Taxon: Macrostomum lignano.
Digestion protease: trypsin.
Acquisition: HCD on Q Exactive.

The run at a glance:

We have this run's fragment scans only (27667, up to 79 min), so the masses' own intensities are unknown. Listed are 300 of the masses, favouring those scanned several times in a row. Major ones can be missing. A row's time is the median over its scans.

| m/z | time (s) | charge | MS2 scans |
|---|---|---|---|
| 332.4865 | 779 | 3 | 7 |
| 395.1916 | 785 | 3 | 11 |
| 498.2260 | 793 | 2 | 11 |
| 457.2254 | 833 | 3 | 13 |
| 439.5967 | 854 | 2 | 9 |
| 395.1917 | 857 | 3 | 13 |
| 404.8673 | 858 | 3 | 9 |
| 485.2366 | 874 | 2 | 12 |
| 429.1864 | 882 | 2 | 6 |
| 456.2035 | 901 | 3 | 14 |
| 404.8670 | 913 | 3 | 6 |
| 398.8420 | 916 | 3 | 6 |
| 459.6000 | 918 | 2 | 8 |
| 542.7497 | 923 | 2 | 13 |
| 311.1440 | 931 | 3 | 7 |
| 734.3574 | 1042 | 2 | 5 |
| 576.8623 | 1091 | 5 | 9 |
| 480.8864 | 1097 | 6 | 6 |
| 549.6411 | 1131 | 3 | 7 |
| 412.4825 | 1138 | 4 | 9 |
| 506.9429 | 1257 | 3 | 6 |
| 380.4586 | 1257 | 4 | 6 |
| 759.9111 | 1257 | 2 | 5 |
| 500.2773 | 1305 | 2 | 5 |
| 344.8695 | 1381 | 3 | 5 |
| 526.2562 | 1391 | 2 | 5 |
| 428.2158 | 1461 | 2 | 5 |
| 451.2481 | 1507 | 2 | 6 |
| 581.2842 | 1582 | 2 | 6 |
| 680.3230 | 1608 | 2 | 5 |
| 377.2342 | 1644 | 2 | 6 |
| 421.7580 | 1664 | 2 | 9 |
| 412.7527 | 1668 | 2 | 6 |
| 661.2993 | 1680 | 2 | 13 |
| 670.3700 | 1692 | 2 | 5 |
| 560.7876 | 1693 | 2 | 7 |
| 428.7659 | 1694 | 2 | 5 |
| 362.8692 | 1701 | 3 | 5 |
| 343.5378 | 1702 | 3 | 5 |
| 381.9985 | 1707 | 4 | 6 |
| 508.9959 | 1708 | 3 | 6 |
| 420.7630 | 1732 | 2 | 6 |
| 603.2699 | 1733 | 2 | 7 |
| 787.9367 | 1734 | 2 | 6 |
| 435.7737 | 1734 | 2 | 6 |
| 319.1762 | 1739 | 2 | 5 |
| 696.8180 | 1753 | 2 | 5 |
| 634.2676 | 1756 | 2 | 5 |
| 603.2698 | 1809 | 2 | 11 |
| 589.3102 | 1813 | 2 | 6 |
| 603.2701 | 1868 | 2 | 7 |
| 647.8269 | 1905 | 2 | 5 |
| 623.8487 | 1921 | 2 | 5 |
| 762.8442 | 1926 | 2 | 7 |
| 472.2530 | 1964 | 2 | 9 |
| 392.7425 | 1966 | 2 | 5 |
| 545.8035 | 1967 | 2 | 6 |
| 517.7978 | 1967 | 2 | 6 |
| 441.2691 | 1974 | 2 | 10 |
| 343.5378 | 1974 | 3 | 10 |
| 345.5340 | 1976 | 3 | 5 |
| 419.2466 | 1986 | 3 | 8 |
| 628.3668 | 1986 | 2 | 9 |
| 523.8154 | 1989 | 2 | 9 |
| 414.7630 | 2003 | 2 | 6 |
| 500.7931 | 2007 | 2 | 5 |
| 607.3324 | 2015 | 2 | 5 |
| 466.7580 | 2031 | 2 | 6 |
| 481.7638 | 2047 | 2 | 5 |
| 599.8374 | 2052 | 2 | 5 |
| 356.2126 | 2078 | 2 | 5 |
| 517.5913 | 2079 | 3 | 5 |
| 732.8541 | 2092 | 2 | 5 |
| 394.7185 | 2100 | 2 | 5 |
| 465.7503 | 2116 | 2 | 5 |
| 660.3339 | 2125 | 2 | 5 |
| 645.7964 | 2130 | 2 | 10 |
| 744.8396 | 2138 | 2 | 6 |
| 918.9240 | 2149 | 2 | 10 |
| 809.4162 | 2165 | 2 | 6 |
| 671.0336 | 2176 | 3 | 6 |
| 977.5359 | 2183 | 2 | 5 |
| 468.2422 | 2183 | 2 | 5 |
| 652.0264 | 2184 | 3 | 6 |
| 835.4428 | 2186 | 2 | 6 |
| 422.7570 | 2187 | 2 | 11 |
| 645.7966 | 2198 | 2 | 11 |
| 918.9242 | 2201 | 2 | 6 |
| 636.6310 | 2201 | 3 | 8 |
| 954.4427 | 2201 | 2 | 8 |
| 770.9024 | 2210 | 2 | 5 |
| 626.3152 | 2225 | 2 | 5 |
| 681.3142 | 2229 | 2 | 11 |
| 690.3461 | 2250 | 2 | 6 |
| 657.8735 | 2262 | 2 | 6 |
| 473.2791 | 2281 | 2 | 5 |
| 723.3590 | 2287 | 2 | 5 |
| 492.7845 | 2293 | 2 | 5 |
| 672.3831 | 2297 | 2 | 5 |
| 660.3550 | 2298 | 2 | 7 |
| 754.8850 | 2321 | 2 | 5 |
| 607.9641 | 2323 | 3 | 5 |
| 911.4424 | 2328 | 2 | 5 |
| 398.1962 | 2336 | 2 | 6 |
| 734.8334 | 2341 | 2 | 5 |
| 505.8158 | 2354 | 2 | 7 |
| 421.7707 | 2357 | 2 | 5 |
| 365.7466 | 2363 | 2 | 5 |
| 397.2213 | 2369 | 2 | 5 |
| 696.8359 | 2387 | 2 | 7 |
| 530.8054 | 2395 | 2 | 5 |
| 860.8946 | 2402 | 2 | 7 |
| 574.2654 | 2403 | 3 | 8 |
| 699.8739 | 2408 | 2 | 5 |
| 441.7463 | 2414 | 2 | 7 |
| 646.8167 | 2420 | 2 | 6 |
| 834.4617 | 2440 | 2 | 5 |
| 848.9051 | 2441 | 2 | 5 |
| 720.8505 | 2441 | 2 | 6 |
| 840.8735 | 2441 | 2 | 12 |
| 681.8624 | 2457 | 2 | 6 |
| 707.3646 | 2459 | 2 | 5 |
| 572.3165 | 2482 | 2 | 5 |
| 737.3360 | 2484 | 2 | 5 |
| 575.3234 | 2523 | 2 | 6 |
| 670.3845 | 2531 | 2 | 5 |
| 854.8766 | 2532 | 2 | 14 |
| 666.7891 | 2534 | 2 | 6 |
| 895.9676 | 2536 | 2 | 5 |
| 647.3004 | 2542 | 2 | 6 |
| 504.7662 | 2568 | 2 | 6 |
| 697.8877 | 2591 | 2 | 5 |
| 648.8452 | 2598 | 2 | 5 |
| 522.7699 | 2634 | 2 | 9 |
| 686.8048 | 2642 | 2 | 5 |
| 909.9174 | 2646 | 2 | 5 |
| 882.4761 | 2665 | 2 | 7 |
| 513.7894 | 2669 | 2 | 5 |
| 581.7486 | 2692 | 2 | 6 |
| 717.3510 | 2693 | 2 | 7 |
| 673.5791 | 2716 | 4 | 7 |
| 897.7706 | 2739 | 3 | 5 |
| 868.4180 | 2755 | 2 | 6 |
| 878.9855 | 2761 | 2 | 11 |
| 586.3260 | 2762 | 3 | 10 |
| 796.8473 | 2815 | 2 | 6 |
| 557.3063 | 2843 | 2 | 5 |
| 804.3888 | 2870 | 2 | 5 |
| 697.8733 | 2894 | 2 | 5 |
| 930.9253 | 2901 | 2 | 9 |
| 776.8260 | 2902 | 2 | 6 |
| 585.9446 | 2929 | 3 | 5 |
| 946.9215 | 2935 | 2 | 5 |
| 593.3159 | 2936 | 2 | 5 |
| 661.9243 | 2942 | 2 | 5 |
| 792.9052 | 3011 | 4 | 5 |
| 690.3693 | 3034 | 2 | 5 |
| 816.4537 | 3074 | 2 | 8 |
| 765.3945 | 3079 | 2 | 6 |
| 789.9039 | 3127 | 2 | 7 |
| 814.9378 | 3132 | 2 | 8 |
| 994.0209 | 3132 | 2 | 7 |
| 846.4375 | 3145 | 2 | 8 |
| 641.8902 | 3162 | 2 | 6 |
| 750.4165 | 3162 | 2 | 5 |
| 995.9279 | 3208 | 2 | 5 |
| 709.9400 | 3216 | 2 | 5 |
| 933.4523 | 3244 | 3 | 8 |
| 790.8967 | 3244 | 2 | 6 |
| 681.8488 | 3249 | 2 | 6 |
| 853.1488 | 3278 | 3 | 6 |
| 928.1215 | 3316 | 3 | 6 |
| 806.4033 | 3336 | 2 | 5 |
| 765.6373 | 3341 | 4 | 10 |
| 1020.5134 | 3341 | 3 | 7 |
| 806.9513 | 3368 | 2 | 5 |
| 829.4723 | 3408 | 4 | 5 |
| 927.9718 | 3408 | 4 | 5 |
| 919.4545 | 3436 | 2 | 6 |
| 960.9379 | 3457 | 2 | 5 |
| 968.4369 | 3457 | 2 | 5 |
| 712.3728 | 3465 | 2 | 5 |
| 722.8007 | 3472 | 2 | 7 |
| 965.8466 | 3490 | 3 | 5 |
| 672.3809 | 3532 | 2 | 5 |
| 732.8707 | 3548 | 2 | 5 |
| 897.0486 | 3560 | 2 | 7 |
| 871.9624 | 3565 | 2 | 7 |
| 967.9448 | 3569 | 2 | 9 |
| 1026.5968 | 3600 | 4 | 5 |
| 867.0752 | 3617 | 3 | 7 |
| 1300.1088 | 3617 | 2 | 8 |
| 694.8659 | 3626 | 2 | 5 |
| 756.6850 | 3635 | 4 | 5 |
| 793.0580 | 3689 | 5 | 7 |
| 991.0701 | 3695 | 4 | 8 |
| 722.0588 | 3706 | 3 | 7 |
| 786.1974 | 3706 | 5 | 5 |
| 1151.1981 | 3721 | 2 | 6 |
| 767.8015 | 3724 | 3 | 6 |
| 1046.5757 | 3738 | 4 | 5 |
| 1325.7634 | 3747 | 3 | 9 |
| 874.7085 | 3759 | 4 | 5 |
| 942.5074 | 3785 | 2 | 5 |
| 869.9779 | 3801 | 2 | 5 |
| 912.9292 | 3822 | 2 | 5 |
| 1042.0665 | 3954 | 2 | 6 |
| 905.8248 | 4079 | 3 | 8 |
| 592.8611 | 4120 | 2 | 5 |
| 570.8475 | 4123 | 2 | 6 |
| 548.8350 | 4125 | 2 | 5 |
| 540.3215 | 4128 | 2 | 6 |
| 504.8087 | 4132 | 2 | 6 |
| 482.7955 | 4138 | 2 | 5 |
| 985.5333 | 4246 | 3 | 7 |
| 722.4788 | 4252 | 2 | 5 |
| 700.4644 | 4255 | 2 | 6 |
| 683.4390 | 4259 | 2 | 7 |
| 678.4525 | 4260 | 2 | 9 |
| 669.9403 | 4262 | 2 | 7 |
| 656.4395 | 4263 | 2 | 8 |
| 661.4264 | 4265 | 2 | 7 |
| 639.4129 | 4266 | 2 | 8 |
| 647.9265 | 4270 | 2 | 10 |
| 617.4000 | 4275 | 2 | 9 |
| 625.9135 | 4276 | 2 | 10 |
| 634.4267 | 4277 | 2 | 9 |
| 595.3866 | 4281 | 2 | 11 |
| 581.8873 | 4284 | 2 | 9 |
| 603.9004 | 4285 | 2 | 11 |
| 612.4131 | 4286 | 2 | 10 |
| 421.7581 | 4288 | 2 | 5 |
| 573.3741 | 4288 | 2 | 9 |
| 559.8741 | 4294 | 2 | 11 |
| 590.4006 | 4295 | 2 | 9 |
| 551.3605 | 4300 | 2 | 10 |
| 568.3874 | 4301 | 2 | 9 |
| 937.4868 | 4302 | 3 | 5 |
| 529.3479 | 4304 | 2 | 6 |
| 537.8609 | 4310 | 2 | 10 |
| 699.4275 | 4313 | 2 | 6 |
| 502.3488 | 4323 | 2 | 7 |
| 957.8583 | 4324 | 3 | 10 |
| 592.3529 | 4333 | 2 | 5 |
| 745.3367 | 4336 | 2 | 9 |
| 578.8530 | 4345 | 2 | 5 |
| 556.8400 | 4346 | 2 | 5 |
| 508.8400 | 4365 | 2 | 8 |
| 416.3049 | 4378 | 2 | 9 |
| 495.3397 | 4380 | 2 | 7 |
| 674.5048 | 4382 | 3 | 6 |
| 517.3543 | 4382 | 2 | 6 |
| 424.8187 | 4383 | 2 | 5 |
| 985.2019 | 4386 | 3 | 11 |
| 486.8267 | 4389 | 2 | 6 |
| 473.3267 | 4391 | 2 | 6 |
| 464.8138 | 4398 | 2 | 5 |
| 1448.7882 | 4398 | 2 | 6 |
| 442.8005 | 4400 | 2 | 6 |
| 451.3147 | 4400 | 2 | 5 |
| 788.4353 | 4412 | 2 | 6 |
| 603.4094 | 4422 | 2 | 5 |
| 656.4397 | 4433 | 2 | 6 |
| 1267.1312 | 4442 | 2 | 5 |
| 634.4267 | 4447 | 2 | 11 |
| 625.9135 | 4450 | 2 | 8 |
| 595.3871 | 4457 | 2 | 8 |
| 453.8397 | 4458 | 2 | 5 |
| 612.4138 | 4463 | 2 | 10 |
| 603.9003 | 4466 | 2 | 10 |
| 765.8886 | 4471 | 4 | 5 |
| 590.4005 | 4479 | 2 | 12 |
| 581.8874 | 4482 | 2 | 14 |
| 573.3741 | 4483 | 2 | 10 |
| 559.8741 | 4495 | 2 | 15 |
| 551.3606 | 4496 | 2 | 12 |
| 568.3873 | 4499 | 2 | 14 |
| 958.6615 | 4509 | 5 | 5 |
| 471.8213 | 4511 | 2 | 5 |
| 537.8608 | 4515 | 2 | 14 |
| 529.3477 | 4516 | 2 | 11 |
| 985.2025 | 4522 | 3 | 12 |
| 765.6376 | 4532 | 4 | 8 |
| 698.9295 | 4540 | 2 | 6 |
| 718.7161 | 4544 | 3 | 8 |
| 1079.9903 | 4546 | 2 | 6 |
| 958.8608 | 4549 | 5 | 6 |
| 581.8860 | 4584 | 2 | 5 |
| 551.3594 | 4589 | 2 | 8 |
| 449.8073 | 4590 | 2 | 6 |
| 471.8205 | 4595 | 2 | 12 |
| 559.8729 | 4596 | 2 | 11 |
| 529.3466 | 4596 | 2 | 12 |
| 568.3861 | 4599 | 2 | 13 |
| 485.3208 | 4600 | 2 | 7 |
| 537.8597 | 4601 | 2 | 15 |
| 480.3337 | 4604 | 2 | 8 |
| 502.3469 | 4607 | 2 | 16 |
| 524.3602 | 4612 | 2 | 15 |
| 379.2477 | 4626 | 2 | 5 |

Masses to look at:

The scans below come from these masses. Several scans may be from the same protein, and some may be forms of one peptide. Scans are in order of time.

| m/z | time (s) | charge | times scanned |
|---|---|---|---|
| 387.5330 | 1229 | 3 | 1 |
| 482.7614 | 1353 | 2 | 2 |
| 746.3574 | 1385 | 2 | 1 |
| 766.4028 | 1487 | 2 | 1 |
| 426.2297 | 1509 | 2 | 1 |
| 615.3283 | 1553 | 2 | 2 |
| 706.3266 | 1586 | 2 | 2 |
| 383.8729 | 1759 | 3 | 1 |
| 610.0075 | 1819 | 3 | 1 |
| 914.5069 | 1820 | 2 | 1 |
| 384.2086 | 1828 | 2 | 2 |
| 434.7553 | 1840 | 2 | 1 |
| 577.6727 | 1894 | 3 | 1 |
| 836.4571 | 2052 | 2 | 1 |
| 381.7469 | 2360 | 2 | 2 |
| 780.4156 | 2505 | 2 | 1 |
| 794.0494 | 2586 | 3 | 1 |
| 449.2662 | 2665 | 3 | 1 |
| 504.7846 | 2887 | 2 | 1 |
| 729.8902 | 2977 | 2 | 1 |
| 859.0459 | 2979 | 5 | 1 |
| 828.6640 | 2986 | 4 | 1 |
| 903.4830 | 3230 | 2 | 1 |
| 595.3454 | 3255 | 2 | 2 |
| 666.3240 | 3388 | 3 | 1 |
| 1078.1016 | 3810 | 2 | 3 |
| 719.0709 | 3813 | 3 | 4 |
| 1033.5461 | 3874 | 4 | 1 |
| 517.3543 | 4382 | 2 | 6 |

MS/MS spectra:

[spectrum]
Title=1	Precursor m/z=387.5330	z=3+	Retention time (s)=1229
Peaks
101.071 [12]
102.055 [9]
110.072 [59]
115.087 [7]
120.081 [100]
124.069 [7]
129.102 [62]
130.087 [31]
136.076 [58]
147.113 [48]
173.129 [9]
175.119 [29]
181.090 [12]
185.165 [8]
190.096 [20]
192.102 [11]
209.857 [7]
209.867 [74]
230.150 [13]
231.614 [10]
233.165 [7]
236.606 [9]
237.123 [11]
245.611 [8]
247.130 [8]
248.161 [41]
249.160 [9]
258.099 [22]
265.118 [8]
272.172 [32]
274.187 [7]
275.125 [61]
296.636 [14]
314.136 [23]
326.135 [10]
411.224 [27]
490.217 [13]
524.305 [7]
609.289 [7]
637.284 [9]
Shortlist:
1) HHSQFIYTK: very strong, 99%
Protein: 40S ribosomal protein S25 (BOX15_Mlig000783g3, A0A267E3T5)
Assigned peaks:
- immonium Q, 101.071
- immonium H, 110.072
- immonium F, 120.081
- y1-18, 129.102
- y1-17, 130.087
- immonium Y, 136.076
- y1, 147.113
- y2-18, 230.150
- b4-18^2+, 236.606
- int YT-28, 237.123
- b4^2+, 245.611
- a2, 247.130
- y2, 248.161
- int YT, 265.118
- b2, 275.125
- y3, 411.224
- b4, 490.217
- y4, 524.305
- a5, 609.289
- b5, 637.284

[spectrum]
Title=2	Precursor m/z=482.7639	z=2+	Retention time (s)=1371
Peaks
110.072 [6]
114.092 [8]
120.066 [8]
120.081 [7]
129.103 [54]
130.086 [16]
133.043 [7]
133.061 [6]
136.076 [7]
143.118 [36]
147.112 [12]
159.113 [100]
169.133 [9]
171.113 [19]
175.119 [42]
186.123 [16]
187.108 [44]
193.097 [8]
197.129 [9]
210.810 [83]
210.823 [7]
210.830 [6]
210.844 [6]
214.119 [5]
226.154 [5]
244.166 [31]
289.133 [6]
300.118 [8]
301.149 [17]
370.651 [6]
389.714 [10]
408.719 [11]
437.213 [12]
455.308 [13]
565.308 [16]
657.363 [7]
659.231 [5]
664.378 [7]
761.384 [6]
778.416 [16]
Shortlist:
1) SVNVKFDR: very strong, 99%
Protein: Programmed cell death protein 5 (A0A1I8GH38)
Assigned peaks:
- immonium F, 120.081
- a2, 159.113
- y1, 175.119
- int VN-28, 186.123
- b2, 187.108
- int VN, 214.119
- b3, 301.149
- y6^2+, 389.714
- y3, 437.213
- y4, 565.308
- b6-18, 657.363
- y5, 664.378
- y6-17, 761.384
- y6, 778.416

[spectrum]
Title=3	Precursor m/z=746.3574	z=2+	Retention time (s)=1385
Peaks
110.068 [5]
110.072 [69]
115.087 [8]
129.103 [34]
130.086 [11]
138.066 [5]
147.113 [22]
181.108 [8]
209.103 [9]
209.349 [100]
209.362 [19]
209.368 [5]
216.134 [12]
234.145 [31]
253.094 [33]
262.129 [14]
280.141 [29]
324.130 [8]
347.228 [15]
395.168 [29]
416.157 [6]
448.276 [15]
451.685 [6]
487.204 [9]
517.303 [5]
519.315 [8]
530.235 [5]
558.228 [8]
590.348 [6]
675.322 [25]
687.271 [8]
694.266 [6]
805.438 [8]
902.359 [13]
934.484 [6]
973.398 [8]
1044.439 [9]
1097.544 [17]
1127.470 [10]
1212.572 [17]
Shortlist:
1) AAHDYESQAATLSK: very strong, 99%
Protein: Paramyosin (A0A1I8H9N2)
Assigned peaks:
- immonium H, 110.072
- a2, 115.087
- y1-18, 129.103
- y1-17, 130.086
- y1, 147.113
- int AH-28, 181.108
- int AH, 209.103
- y2-18, 216.134
- y2, 234.145
- int HD, 253.094
- b3-18, 262.129
- b3, 280.141
- int AHD, 324.130
- y3, 347.228
- b4, 395.168
- int HDY, 416.157
- y4, 448.276
- b8^2+, 451.685
- b9^2+, 487.204
- y5, 519.315
- a5, 530.235
- b5, 558.228
- y6, 590.348
- y12^2+, 675.322
- b6, 687.271
- y8, 805.438
- b8, 902.359
- y9, 934.484
- b9, 973.398
- b10, 1044.439
- y10, 1097.544
- b11-18, 1127.470
- y11, 1212.572

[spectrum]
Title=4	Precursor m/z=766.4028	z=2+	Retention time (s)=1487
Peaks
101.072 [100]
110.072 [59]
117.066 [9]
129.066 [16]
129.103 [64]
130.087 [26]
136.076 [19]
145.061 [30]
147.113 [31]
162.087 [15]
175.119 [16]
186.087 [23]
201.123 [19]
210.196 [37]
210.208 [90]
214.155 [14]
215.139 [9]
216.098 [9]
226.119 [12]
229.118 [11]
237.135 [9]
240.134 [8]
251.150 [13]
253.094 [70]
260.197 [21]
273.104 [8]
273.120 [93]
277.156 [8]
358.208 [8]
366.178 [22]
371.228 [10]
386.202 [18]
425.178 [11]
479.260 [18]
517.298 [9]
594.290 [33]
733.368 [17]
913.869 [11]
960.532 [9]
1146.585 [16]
Shortlist:
1) SGQIADKVSEEQLK: very strong, 99%
Protein: Programmed cell death protein 5 (A0A1I8GH38)
Assigned peaks:
- immonium Q, 101.072
- a2, 117.066
- y1-18, 129.103
- y1-17, 130.087
- b2, 145.061
- y1, 147.113
- y2, 260.197
- b3, 273.120
- a4, 358.208
- y3-17, 371.228
- b4, 386.202
- y4, 517.298
- y6, 733.368
- y8, 960.532
- y10, 1146.585

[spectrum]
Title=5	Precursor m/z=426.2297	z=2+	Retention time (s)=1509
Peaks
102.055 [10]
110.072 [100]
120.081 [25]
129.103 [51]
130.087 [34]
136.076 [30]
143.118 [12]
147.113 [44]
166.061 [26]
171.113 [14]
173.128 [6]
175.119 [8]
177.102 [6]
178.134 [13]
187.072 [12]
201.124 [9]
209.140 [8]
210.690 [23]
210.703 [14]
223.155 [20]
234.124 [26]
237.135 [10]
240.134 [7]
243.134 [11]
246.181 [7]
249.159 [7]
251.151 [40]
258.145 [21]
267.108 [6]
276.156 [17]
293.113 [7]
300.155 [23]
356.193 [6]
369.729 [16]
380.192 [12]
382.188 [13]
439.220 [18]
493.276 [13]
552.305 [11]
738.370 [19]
Shortlist:
1) LGELYEK: very strong, 99%
Protein: Glucose-6-phosphate isomerase (BOX15_Mlig031053g1, A0A267GYV6)
Assigned peaks:
- immonium E, 102.055
- y1-18, 129.103
- y1-17, 130.087
- immonium Y, 136.076
- a2, 143.118
- y1, 147.113
- b2, 171.113
- y2-18, 258.145
- y2, 276.156
- b3, 300.155
- y3, 439.220
- y4, 552.305
- y6, 738.370

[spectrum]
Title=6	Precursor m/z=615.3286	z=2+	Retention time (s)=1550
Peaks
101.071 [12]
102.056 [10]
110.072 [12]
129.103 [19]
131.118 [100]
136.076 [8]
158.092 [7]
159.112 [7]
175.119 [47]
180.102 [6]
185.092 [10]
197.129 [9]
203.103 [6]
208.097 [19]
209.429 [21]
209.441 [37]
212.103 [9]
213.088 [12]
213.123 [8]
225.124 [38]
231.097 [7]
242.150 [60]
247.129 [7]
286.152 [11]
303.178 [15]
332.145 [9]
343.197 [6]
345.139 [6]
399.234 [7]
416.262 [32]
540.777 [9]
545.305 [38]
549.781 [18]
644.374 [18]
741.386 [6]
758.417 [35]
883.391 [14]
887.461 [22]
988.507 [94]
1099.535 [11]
Shortlist:
1) LQTENVELQR: very strong, 99%
Protein: Paramyosin (A0A1I8H9N2)
Assigned peaks:
- immonium Q, 101.071
- immonium E, 102.056
- y1-17, 158.092
- y1, 175.119
- int TE-28, 203.103
- int TE-18, 213.088
- b2-17, 225.124
- int TE, 231.097
- b2, 242.150
- y2-17, 286.152
- y2, 303.178
- b3, 343.197
- int TEN, 345.139
- y3-17, 399.234
- y3, 416.262
- y4, 545.305
- y9-18^2+, 549.781
- y5, 644.374
- y6-17, 741.386
- y6, 758.417
- y7, 887.461
- y8, 988.507
- y9-17, 1099.535

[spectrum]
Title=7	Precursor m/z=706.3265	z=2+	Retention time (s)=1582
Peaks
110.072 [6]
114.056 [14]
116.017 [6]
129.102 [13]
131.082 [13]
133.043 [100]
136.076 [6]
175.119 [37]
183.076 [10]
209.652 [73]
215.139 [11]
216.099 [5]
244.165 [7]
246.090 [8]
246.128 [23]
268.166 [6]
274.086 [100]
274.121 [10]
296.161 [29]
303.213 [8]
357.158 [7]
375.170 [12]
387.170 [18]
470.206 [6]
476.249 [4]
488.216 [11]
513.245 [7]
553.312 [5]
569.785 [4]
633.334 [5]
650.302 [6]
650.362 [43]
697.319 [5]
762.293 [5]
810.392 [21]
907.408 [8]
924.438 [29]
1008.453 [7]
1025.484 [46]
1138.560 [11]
Shortlist:
1) [Acetyl]-AC[Carbamidomethyl]LTNC[Carbamidomethyl]PSYKR: very strong, 99%
Protein: Glucose-6-phosphate isomerase (BOX15_Mlig031053g1, A0A267GYV6)
Assigned peaks:
- b1, 114.056
- immonium C(cam), 133.043
- immonium Y, 136.076
- y1, 175.119
- int LT, 215.139
- int TN, 216.099
- a2, 246.090
- int C[Carbamidomethyl]L-28, 246.128
- b2, 274.086
- int C[Carbamidomethyl]L, 274.121
- y2, 303.213
- int C[Carbamidomethyl]LT-18, 357.158
- int C[Carbamidomethyl]LT, 375.170
- b3, 387.170
- b4-18, 470.206
- int PSYK, 476.249
- b4, 488.216
- y8^2+, 513.245
- y4, 553.312
- y9^2+, 569.785
- y5-17, 633.334
- y5, 650.362
- precursor-18^2+, 697.319
- b6, 762.293
- y6, 810.392
- y7-17, 907.408
- y7, 924.438
- y8-17, 1008.453
- y8, 1025.484
- y9, 1138.560

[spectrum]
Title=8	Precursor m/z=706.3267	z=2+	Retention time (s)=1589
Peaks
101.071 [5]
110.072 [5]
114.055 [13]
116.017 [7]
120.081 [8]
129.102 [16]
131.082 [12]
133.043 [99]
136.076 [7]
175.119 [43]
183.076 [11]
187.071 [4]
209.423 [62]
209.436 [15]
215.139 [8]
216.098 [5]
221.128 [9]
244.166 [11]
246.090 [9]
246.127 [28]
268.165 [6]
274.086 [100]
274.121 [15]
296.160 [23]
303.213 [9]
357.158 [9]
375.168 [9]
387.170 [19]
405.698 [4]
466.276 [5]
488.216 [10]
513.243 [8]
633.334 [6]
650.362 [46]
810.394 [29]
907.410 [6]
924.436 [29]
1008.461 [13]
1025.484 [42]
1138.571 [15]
The same precursor as scan 7 and at about the same time. Recurring here: scan 7's y1, y2, y5, y6, y7, y8, y8^2+ and y9.
Shortlist:
1) [Acetyl]-AC[Carbamidomethyl]LTNC[Carbamidomethyl]PSYKR: very strong, 99%
Protein: Glucose-6-phosphate isomerase (BOX15_Mlig031053g1, A0A267GYV6)
Assigned peaks:
- b1, 114.055
- immonium C(cam), 133.043
- immonium Y, 136.076
- y1, 175.119
- int LT, 215.139
- int TN, 216.098
- a2, 246.090
- int C[Carbamidomethyl]L-28, 246.127
- b2, 274.086
- int C[Carbamidomethyl]L, 274.121
- y2, 303.213
- int C[Carbamidomethyl]LT-18, 357.158
- int C[Carbamidomethyl]LT, 375.168
- b3, 387.170
- y6^2+, 405.698
- y3, 466.276
- b4, 488.216
- y8^2+, 513.243
- y5-17, 633.334
- y5, 650.362
- y6, 810.394
- y7-17, 907.410
- y7, 924.436
- y8-17, 1008.461
- y8, 1025.484
- y9, 1138.571

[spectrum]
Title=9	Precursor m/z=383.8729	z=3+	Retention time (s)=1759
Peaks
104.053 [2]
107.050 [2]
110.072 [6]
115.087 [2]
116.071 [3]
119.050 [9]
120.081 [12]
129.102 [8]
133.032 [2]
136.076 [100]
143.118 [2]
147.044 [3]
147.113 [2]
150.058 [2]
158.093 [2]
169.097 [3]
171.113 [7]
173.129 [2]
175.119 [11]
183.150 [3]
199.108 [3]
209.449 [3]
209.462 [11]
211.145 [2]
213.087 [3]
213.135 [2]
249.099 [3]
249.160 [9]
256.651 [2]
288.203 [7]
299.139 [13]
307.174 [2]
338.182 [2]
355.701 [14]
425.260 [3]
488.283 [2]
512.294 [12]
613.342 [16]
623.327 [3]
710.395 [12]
Shortlist: none found

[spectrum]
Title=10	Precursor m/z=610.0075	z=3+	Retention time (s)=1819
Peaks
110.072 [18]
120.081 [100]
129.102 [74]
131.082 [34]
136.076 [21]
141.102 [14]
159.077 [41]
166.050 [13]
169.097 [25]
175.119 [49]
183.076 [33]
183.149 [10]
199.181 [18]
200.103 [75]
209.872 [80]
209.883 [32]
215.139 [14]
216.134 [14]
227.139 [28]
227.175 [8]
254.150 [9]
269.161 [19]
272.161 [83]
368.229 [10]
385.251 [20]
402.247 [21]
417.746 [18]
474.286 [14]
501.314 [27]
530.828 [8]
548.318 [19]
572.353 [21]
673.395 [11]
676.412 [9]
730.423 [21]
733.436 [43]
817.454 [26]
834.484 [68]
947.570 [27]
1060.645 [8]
Shortlist:
1) AQISKPAPAFSGTAVINR: strong, 90%
Protein: Thioredoxin peroxidase (BOX15_Mlig014407g2, A0A267FSE9)
Assigned peaks:
- immonium F, 120.081
- y1, 175.119
- b2-17, 183.076
- b2, 200.103
- int TAV-18, 254.150
- int TAV, 272.161
- y3, 402.247
- y4, 501.314
- y5, 572.353
- y6, 673.395
- y7, 730.423
- y8, 817.454

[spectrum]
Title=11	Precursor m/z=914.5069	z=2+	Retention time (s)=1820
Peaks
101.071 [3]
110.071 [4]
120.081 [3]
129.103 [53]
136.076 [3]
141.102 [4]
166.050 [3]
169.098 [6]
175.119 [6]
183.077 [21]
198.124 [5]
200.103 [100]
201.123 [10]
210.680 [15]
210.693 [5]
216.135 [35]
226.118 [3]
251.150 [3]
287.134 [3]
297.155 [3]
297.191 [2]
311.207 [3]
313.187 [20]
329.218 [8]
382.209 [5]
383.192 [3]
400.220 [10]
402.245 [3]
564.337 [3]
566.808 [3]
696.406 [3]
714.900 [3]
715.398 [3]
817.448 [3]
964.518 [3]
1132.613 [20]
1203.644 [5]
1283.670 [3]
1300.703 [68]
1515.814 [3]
Same neutral mass as scan 10, in a different charge state and at about the same time. Shared peaks include scan 10's b2, y1, y3 and y8.
Shortlist:
1) AQISKPAPAFSGTAVINR: very strong, 99%
Protein: Thioredoxin peroxidase (BOX15_Mlig014407g2, A0A267FSE9)
Assigned peaks:
- immonium Q, 101.071
- immonium F, 120.081
- int PA-28, 141.102
- int PA, 169.098
- y1, 175.119
- b2-17, 183.077
- int SK-18, 198.124
- b2, 200.103
- int IS, 201.123
- int SK, 216.135
- int KPA, 297.191
- int ISK-18, 311.207
- b3, 313.187
- int ISK, 329.218
- b4-18, 382.209
- b4-17, 383.192
- b4, 400.220
- y3, 402.245
- y11^2+, 566.808
- b7, 696.406
- y14^2+, 714.900
- y14^2+ isotope, 715.398
- y8, 817.448
- y9, 964.518
- y11, 1132.613
- y12, 1203.644
- y13-17, 1283.670
- y13, 1300.703
- y15, 1515.814

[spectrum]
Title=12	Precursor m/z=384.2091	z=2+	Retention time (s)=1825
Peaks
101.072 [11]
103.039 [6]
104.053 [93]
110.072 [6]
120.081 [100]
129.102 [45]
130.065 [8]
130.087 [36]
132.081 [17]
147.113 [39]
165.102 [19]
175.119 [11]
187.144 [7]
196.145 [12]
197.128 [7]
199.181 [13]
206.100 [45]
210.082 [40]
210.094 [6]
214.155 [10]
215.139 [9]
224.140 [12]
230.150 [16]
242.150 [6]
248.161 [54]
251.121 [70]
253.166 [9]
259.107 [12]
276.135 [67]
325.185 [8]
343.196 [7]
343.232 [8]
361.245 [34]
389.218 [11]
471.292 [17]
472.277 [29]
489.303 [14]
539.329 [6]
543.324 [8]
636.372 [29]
Shortlist:
1) MFGAITK: strong, 95%
Protein: Uncharacterized protein (BOX15_Mlig027077g1, A0A267EAK9)
Assigned peaks:
- immonium M, 104.053
- immonium F, 120.081
- y1-18, 129.102
- y1-17, 130.087
- y1, 147.113
- int IT-28, 187.144
- int IT-18, 197.128
- int IT, 215.139
- y2-18, 230.150
- int GAI, 242.150
- y2, 248.161
- a2, 251.121
- int FGA, 276.135
- int GAIT, 343.196
- y3-18, 343.232
- y3, 361.245
- int FGAI, 389.218
- y5-18, 471.292
- y5-17, 472.277
- y5, 489.303
- y6, 636.372

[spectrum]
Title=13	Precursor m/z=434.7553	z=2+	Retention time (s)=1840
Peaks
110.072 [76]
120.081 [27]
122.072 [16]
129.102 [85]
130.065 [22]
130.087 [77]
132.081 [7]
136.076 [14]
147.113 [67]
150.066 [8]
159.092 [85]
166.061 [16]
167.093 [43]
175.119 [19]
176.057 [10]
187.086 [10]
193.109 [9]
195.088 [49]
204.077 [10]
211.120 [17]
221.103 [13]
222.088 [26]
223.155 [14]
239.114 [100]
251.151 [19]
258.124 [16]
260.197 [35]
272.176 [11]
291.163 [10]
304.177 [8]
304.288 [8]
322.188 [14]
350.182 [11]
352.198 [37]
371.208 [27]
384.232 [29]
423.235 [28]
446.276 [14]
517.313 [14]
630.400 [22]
Shortlist:
1) THLAWLK: very strong, 99%
Protein: Thioredoxin peroxidase (BOX15_Mlig014407g2, A0A267FSE9)
Assigned peaks:
- immonium H, 110.072
- y1-18, 129.102
- y1-17, 130.087
- y1, 147.113
- immonium W, 159.092
- a2, 211.120
- b2-18, 221.103
- int HL-28, 223.155
- b2, 239.114
- int HL, 251.151
- int AW, 258.124
- y2, 260.197
- int HLA, 322.188
- b3, 352.198
- int LAW, 371.208
- y6^2+, 384.232
- b4, 423.235
- y3, 446.276
- y4, 517.313
- y5, 630.400

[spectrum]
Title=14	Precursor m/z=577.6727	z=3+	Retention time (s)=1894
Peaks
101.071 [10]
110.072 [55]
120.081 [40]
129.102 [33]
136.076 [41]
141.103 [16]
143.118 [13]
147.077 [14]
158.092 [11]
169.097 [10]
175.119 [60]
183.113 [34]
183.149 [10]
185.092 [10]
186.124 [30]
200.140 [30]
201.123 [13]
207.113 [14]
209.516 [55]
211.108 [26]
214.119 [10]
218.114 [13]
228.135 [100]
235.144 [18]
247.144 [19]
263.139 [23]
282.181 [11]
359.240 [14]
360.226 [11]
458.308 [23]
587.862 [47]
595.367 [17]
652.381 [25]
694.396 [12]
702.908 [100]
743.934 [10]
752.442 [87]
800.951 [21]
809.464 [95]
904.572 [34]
Shortlist:
1) INVTENRPVLHVALR: very strong, 99%
Protein: Glucose-6-phosphate isomerase (BOX15_Mlig031053g1, A0A267GYV6)
Assigned peaks:
- immonium H, 110.072
- y1-17, 158.092
- y1, 175.119
- int VT-18, 183.113
- int NV-28, 186.124
- a2, 200.140
- int VT, 201.123
- b2-17, 211.108
- int NV, 214.119
- b2, 228.135
- y3, 359.240
- y4, 458.308
- y10^2+, 587.862
- y5, 595.367
- y11^2+, 652.381
- y12-17^2+, 694.396
- y12^2+, 702.908
- y13-17^2+, 743.934
- y13^2+, 752.442
- y14-17^2+, 800.951
- y14^2+, 809.464
- y8, 904.572

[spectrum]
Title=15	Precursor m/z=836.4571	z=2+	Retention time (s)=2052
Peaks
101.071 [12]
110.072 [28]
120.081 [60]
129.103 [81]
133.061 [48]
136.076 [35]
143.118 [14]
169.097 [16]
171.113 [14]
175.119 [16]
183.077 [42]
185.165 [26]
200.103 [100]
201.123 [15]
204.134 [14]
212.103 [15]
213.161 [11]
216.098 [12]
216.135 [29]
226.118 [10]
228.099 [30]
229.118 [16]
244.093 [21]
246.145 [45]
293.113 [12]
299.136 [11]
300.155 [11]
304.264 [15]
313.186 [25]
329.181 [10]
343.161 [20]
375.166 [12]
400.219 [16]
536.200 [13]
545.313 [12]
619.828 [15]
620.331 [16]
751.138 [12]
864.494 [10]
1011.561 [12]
Relative to scan 11, this peptide measures about 156.10 Da lighter. Shared peaks include scan 11's b2, b3 and b4. Moved by the same mass: scan 11's y3 to 246.145 (y2 here).
Shortlist:
1) AQISKPAPAFSGTAVIN: strong, 90%
Protein: Thioredoxin peroxidase (BOX15_Mlig014407g2, A0A267FSE9)
Assigned peaks:
- immonium Q, 101.071
- immonium F, 120.081
- y1, 133.061
- int AV-28, 143.118
- int PA, 169.097
- int AV, 171.113
- b2-17, 183.077
- int VI-28, 185.165
- b2, 200.103
- int IS, 201.123
- int VI, 213.161
- int SK, 216.135
- y2-17, 229.118
- y2, 246.145
- b3, 313.186
- int QIS, 329.181
- b4, 400.219
- b13-18^2+, 619.828
- b13-18^2+ isotope, 620.331
- b9, 864.494
- b10, 1011.561

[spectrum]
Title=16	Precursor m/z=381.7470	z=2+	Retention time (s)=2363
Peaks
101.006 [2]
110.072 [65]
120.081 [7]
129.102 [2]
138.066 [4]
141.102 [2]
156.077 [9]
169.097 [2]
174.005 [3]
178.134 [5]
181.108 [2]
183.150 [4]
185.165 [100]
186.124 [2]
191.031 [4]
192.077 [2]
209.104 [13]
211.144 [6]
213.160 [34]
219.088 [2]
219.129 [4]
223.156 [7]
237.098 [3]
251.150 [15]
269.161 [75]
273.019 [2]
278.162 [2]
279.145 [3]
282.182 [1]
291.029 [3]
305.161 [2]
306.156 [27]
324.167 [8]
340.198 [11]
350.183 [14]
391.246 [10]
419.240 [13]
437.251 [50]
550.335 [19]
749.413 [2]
Shortlist: unknown

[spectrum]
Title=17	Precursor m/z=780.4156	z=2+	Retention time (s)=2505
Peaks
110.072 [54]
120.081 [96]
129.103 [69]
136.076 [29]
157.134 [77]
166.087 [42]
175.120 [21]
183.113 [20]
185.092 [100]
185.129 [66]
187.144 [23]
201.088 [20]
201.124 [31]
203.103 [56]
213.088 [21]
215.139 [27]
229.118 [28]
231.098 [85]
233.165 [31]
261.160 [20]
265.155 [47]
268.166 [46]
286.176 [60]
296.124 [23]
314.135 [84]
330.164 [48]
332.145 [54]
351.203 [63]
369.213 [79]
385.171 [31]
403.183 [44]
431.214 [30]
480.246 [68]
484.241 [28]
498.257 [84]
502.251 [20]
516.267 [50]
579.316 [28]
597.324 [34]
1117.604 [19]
Shortlist: no peptide assigned

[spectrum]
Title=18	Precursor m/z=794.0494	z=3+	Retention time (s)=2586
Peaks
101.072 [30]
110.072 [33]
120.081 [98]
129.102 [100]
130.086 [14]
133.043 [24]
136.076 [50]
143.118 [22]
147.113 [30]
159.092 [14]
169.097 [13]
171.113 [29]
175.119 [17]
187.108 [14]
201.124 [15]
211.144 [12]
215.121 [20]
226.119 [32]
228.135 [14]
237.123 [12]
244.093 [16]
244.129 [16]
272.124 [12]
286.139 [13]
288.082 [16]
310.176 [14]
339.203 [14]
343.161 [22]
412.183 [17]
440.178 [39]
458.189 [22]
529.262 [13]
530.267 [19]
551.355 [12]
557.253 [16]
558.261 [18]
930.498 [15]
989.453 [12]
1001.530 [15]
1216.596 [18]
Shortlist:
1) DKLNNMC[Carbamidomethyl]LFDQATYDKLYK: strong, 90%
Protein: 40S ribosomal protein S25 (BOX15_Mlig000783g3, A0A267E3T5)
Assigned peaks:
- immonium Q, 101.072
- immonium F, 120.081
- y1-18, 129.102
- y1-17, 130.086
- immonium C(cam), 133.043
- immonium Y, 136.076
- y1, 147.113
- b2-18, 226.119
- b2, 244.129
- y2, 310.176
- b3-18, 339.203
- y4, 551.355
- y7, 930.498
- b8, 989.453
- y8, 1001.530

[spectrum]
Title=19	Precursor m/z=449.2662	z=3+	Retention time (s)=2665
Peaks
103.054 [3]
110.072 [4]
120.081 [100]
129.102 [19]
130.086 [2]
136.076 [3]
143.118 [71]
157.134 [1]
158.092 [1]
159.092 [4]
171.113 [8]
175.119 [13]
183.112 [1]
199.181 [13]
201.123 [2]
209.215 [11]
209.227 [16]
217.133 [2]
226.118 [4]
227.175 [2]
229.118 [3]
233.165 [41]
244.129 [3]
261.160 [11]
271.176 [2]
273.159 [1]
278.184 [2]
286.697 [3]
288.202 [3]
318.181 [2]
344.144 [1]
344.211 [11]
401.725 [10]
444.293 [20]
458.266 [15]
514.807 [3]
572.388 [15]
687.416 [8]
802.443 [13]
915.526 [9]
Shortlist:
1) GLFIIDDKGVLR: very strong, 99%
Protein: Thioredoxin peroxidase (BOX15_Mlig014407g2, A0A267FSE9)
Assigned peaks:
- immonium F, 120.081
- a2, 143.118
- y1-17, 158.092
- b2, 171.113
- y1, 175.119
- int II-28, 199.181
- int ID-28, 201.123
- int II, 227.175
- int ID, 229.118
- int LF-28, 233.165
- int DK, 244.129
- int LF, 261.160
- y2-17, 271.176
- y5-17^2+, 278.184
- y5^2+, 286.697
- y2, 288.202
- b3, 318.181
- int IDD, 344.144
- y6^2+, 344.211
- y7^2+, 401.725
- y4, 444.293
- y8^2+, 458.266
- y9^2+, 514.807
- y5, 572.388
- y6, 687.416
- y7, 802.443
- y8, 915.526

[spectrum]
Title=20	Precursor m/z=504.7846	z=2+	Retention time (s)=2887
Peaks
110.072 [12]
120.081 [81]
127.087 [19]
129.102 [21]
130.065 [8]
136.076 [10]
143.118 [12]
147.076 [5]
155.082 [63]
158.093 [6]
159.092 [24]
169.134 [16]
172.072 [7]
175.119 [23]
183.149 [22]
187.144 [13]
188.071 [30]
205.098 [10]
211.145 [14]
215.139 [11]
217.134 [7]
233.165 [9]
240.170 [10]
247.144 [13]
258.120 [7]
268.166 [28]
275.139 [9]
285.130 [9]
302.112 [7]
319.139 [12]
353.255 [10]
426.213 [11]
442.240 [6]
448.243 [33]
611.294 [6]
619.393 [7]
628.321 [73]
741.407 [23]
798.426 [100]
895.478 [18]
Shortlist: not identified

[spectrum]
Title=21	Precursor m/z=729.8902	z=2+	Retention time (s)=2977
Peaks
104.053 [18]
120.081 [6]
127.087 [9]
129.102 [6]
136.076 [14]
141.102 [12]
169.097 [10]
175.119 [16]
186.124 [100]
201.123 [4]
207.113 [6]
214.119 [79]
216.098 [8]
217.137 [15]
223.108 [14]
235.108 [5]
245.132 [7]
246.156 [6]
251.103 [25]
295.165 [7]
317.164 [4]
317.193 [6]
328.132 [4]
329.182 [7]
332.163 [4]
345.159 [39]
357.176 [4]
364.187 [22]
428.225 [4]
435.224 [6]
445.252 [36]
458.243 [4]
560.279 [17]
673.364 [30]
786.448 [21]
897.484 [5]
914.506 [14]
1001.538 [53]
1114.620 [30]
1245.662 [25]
Shortlist:
1) NVMLSQILDQAAR: very strong, 99%
Protein: Programmed cell death protein 5 (A0A1I8GH38)
Assigned peaks:
- immonium M, 104.053
- y1, 175.119
- a2, 186.124
- int LS, 201.123
- b2, 214.119
- int SQ, 216.098
- int ML-28, 217.137
- int ML, 245.132
- y2, 246.156
- a3, 317.164
- y3, 317.193
- b3-17, 328.132
- int LSQ, 329.182
- int MLS, 332.163
- b3, 345.159
- int LDQ, 357.176
- y4-17, 428.225
- y4, 445.252
- b4, 458.243
- y5, 560.279
- y6, 673.364
- y7, 786.448
- y8-17, 897.484
- y8, 914.506
- y9, 1001.538
- y10, 1114.620
- y11, 1245.662

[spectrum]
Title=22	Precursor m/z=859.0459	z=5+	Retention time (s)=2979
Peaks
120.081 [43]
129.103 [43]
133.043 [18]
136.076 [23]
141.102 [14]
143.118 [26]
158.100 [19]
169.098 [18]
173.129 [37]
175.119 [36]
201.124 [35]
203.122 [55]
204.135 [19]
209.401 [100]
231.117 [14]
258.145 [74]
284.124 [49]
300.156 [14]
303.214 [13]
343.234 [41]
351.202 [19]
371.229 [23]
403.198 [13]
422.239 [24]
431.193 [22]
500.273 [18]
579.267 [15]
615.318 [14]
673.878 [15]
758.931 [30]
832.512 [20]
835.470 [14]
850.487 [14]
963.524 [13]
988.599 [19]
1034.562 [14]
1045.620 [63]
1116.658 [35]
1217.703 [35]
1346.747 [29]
Shortlist:
1) MVPADFLAPVHTHNPISGGVHHQILLSNC[Carbamidomethyl]LAQTQALAFGK selected as M+1: very weak, 35%
2) MVPADFLAPVHTHN[Deamidated]PISGGVHHQILLSNC[Carbamidomethyl]LAQTQALAFGK: very weak, 10%
3) MVPADFLAPVHTHNPISGGVHHQILLSN[Deamidated]C[Carbamidomethyl]LAQTQALAFGK: very weak, 10%
The 1 Da shift has two readings: isotope or deamidation.
Protein: Glucose-6-phosphate isomerase (BOX15_Mlig031053g1, A0A267GYV6), if the peptide is right
Assigned peaks for the first candidate:
- immonium F, 120.081
- y1-18, 129.103
- immonium C(cam), 133.043
- a2, 203.122
- y2, 204.135
- b2, 231.117
- y3, 351.202
- y4, 422.239
- y8, 835.470
- y9, 963.524
- y10, 1034.562

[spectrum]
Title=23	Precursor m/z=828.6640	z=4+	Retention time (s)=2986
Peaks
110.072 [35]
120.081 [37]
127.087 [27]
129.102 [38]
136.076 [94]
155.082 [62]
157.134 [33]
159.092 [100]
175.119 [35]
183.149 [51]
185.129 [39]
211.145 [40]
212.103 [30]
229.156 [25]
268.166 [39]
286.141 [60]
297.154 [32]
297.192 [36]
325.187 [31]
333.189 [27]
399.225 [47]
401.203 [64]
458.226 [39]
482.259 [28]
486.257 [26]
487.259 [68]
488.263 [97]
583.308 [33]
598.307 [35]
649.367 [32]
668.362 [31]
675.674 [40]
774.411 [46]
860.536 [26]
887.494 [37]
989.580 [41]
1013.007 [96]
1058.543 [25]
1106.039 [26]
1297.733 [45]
Shortlist:
1) VAYNTGPIVWGEPGTNGQHAFYQLLHQGTR: weak, 60%
Protein: Glucose-6-phosphate isomerase (BOX15_Mlig031053g1, A0A267GYV6), if the peptide is right
Assigned peaks:
- immonium H, 110.072
- immonium F, 120.081
- immonium Y, 136.076
- immonium W, 159.092
- y1, 175.119
- int GPI, 268.166
- y3, 333.189
- y5, 598.307
- y18^3+, 675.674
- y18^2+, 1013.007
- y20^2+, 1106.039

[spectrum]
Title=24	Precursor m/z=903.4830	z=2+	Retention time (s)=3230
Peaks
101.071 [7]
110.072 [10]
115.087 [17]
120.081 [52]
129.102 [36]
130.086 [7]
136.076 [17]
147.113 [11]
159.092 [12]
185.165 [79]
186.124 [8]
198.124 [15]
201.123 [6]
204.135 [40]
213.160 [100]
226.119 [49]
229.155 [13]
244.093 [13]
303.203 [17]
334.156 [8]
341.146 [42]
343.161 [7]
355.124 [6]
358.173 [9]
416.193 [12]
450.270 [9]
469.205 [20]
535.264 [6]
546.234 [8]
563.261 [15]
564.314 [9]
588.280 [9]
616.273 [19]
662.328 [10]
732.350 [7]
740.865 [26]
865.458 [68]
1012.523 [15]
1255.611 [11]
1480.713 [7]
Shortlist:
1) VLIPQDQFPGFNFVGK: very strong, 99%
Protein: KH_dom_type_1 domain-containing protein (A0A1I8IW80)
Assigned peaks:
- immonium Q, 101.071
- immonium F, 120.081
- y1-18, 129.102
- y1-17, 130.086
- y1, 147.113
- a2, 185.165
- y2-18, 186.124
- int PQ-28, 198.124
- y2, 204.135
- b2, 213.160
- int PQ, 226.119
- int QD, 244.093
- y3, 303.203
- int PQD, 341.146
- int PGFN, 416.193
- y4, 450.270
- int PQDQ, 469.205
- int PGFNF, 563.261
- y5, 564.314
- int PQDQF, 616.273
- int PGFNFV, 662.328
- y13-17^2+, 732.350
- y13^2+, 740.865
- y8, 865.458
- y9, 1012.523
- y11, 1255.611
- y13, 1480.713

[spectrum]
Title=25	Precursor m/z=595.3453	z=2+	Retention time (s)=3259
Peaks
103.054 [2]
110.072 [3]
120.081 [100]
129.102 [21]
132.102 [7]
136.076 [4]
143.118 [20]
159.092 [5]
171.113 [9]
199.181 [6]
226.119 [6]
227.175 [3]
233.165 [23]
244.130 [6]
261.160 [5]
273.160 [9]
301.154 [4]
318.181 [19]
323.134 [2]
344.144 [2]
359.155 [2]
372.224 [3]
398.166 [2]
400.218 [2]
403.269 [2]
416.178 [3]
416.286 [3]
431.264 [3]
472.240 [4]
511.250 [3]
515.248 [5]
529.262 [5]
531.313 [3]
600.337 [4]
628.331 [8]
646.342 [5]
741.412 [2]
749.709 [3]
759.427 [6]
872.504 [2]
Compared with scan 19, this peptide measures about 156.10 Da lighter. Shared peaks include scan 19's b2 and b3. Shifted by that mass: scan 19's y2 to 132.102 (y1 here), y5 to 416.286 (y4 here), y6 to 531.313 (y5 here), y7 to 646.342 (y6 here), y8 to 759.427 (y7 here).
Shortlist:
1) GLFIIDDKGVL: very strong, 99%
Protein: Thioredoxin peroxidase (BOX15_Mlig014407g2, A0A267FSE9)
Assigned peaks:
- immonium F, 120.081
- y1, 132.102
- a2, 143.118
- b2, 171.113
- int II-28, 199.181
- int II, 227.175
- int LF-28, 233.165
- int DK, 244.130
- int LF, 261.160
- int DKG, 301.154
- b3, 318.181
- int IDD, 344.144
- int DDK, 359.155
- int DKGV, 400.218
- a4, 403.269
- int DDKG, 416.178
- y4, 416.286
- b4, 431.264
- int IDDK, 472.240
- y5, 531.313
- y6-18, 628.331
- y6, 646.342
- y7-18, 741.412
- y7, 759.427
- y8, 872.504

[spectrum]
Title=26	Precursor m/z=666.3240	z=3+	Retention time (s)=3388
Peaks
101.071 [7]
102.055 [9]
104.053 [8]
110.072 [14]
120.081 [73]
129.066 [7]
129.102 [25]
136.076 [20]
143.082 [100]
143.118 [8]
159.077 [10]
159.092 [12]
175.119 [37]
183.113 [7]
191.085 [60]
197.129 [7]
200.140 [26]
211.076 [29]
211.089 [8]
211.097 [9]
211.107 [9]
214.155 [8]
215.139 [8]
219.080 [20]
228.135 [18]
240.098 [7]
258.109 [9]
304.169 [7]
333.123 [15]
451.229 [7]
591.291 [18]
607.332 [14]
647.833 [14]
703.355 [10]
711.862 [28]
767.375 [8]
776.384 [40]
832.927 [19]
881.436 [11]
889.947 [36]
Shortlist:
1) SMNLEQISQLMDRFER: very strong, 99%
Protein: Charged multivesicular body protein 1b (A0A1I8IK74)
Assigned peaks:
- immonium Q, 101.071
- immonium E, 102.055
- immonium M, 104.053
- immonium F, 120.081
- y1, 175.119
- a2, 191.085
- int NL-28, 200.140
- b2, 219.080
- int NL, 228.135
- int EQ-18, 240.098
- int EQ, 258.109
- y4^2+, 304.169
- b3, 333.123
- y3, 451.229
- y9^2+, 591.291
- y4, 607.332
- y10^2+, 647.833
- y11-17^2+, 703.355
- y11^2+, 711.862
- y12-18^2+, 767.375
- y12^2+, 776.384
- y13^2+, 832.927
- y14-17^2+, 881.436
- y14^2+, 889.947

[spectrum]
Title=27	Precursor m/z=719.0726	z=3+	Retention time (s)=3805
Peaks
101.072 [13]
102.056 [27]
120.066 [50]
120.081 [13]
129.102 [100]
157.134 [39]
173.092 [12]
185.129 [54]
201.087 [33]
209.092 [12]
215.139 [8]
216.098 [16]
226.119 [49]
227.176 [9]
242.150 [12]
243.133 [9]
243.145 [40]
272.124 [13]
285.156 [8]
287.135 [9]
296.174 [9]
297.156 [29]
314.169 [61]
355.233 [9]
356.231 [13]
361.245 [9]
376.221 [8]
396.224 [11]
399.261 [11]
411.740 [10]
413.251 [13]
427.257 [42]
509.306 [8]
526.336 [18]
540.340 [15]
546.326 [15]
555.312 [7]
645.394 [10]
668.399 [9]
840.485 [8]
Shortlist:
1) TALPATLTAANLPGFALNRSR: very weak, 25%
Protein: Thioredoxin domain-containing protein (BOX15_Mlig027270g1, A0A267FL74), if the peptide is right
Assigned peaks:
- immonium F, 120.081
- b2, 173.092
- b6, 555.312
- b7, 668.399
- b9, 840.485

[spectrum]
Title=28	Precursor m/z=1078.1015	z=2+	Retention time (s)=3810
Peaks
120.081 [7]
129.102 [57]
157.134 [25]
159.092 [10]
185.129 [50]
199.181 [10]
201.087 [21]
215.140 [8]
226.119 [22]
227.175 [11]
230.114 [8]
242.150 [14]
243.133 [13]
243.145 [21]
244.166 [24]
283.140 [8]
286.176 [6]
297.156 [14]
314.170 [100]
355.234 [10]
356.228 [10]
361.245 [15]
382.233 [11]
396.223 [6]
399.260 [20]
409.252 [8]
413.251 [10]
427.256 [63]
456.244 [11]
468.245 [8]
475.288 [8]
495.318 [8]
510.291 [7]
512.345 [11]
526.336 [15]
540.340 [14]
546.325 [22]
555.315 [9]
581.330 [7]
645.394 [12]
Shortlist:
1) TALPATLTAANLPGFALNRSR: weak, 55%
Protein: Thioredoxin domain-containing protein (BOX15_Mlig027270g1, A0A267FL74), if the peptide is right
Assigned peaks:
- immonium F, 120.081
- b3, 286.176
- b6, 555.315

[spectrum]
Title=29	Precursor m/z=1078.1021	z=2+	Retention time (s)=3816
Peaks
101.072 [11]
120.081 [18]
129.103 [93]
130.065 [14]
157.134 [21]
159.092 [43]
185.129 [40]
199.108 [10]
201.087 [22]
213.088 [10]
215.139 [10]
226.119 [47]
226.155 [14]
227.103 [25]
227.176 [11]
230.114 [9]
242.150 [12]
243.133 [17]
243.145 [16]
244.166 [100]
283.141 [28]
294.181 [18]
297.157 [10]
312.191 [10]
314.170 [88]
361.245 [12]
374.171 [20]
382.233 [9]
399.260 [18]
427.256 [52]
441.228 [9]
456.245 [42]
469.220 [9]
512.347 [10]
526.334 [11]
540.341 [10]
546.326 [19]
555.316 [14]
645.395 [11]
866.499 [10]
Shortlist:
1) TALPATLTAANLPGFALNRSR: weak, 50%
Protein: Thioredoxin domain-containing protein (BOX15_Mlig027270g1, A0A267FL74), if the peptide is right
Assigned peaks:
- immonium F, 120.081
- b6, 555.316

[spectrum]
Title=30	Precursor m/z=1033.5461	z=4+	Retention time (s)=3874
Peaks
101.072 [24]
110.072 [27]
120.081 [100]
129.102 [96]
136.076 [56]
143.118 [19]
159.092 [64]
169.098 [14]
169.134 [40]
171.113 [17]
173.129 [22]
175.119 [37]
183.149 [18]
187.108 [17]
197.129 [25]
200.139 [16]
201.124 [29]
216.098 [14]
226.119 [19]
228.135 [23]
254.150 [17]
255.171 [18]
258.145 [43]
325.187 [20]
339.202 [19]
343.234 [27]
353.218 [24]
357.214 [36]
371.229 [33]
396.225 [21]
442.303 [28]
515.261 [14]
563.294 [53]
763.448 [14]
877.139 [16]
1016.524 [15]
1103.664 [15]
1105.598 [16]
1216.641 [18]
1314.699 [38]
Shortlist:
1) SGAWLGYTGRPIEDVVNIGIGGSDLGPLMVTEALKPYAGR selected as M+1: weak, 55%
Protein: Glucose-6-phosphate isomerase (BOX15_Mlig031053g1, A0A267GYV6), if the peptide is right
Assigned peaks:
- immonium Y, 136.076
- immonium W, 159.092
- y1, 175.119
- b3, 216.098
- int GIG, 228.135
- b5, 515.261
- y5, 563.294
- y20^2+, 1016.524
- y10, 1105.598

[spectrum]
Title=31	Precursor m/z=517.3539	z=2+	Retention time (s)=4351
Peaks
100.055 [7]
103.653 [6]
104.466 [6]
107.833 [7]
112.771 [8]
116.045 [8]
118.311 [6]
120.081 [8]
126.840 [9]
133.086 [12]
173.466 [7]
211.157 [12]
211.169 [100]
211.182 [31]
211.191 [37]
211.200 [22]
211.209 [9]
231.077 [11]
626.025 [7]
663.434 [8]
Shortlist: unknown

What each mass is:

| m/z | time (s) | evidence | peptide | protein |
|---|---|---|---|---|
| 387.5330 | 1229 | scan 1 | HHSQFIYTK | 40S ribosomal protein S25 (A0A267E3T5) |
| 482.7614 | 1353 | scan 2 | SVNVKFDR | Programmed cell death protein 5 (A0A1I8GH38) |
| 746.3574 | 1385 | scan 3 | AAHDYESQAATLSK | Paramyosin (A0A1I8H9N2) |
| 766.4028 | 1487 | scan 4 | SGQIADKVSEEQLK | Programmed cell death protein 5 (A0A1I8GH38) |
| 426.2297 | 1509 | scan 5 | LGELYEK | Glucose-6-phosphate isomerase (A0A267GYV6) |
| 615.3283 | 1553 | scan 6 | LQTENVELQR | Paramyosin (A0A1I8H9N2) |
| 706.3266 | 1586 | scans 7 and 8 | [Acetyl]-AC[Carbamidomethyl]LTNC[Carbamidomethyl]PSYKR | Glucose-6-phosphate isomerase (A0A267GYV6) |
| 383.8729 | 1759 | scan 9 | not assigned | - |
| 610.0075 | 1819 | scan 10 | AQISKPAPAFSGTAVINR | Thioredoxin peroxidase (A0A267FSE9) |
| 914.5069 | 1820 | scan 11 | AQISKPAPAFSGTAVINR | Thioredoxin peroxidase (A0A267FSE9) |
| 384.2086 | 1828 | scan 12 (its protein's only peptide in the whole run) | MFGAITK | Uncharacterized protein (A0A267EAK9) (rests on one peptide) |
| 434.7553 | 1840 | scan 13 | THLAWLK | Thioredoxin peroxidase (A0A267FSE9) |
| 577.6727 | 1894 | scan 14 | INVTENRPVLHVALR | Glucose-6-phosphate isomerase (A0A267GYV6) |
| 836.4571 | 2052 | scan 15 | AQISKPAPAFSGTAVIN | Thioredoxin peroxidase (A0A267FSE9) |
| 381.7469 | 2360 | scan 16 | not assigned | - |
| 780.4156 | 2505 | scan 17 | not assigned | - |
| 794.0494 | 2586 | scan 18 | DKLNNMC[Carbamidomethyl]LFDQATYDKLYK | 40S ribosomal protein S25 (A0A267E3T5) |
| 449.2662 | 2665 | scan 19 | GLFIIDDKGVLR | Thioredoxin peroxidase (A0A267FSE9) |
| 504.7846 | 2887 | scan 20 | not assigned | - |
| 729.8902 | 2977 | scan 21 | NVMLSQILDQAAR | Programmed cell death protein 5 (A0A1I8GH38) |
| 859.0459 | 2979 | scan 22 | MVPADFLAPVHTHNPISGGVHHQILLSNC[Carbamidomethyl]LAQTQALAFGK selected as M+1 (only a guess) | Glucose-6-phosphate isomerase (A0A267GYV6), if the peptide is right |
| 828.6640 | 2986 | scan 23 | VAYNTGPIVWGEPGTNGQHAFYQLLHQGTR (uncertain) | Glucose-6-phosphate isomerase (A0A267GYV6), if the peptide is right |
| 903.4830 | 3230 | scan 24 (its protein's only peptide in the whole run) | VLIPQDQFPGFNFVGK | KH_dom_type_1 domain-containing protein (A0A1I8IW80) (rests on one peptide) |
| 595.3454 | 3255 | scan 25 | GLFIIDDKGVL | Thioredoxin peroxidase (A0A267FSE9) |
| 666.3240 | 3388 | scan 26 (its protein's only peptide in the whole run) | SMNLEQISQLMDRFER | Charged multivesicular body protein 1b (A0A1I8IK74) (rests on one peptide) |
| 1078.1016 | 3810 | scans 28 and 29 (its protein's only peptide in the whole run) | TALPATLTAANLPGFALNRSR (uncertain) | Thioredoxin domain-containing protein (A0A267FL74), if the peptide is right (rests on one peptide) |
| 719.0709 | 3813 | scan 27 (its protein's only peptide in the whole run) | TALPATLTAANLPGFALNRSR (only a guess) | Thioredoxin domain-containing protein (A0A267FL74), if the peptide is right (rests on one peptide) |
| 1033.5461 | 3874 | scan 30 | SGAWLGYTGRPIEDVVNIGIGGSDLGPLMVTEALKPYAGR selected as M+1 (uncertain) | Glucose-6-phosphate isomerase (A0A267GYV6), if the peptide is right |
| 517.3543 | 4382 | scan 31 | not assigned | - |

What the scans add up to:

- Scans 1 and 18: 2 peptides of 40S ribosomal protein S25 (BOX15_Mlig000783g3, A0A267E3T5). These scans cover residues 41-59 and 102-110 of its 116 residues.
- Scans 2, 4 and 21: 3 peptides of Programmed cell death protein 5 (A0A1I8GH38). These scans cover residues 37-49, 76-89 and 103-110 of its 122 residues.
- Scans 3 and 6: 2 peptides of Paramyosin (A0A1I8H9N2). These scans cover residues 1357-1380 of its 2028 residues.
- Scans 5, 7, 8 and 14: 3 peptides of Glucose-6-phosphate isomerase (BOX15_Mlig031053g1, A0A267GYV6). These scans cover residues 14-31 and 102-116 of its 568 residues. Scans 22, 23 and 30 may belong here too.
- Scans 10, 11, 13, 15, 19 and 25: 5 peptides of Thioredoxin peroxidase (BOX15_Mlig014407g2, A0A267FSE9). These scans cover residues 85-102, 161-167 and 207-218 of its 281 residues.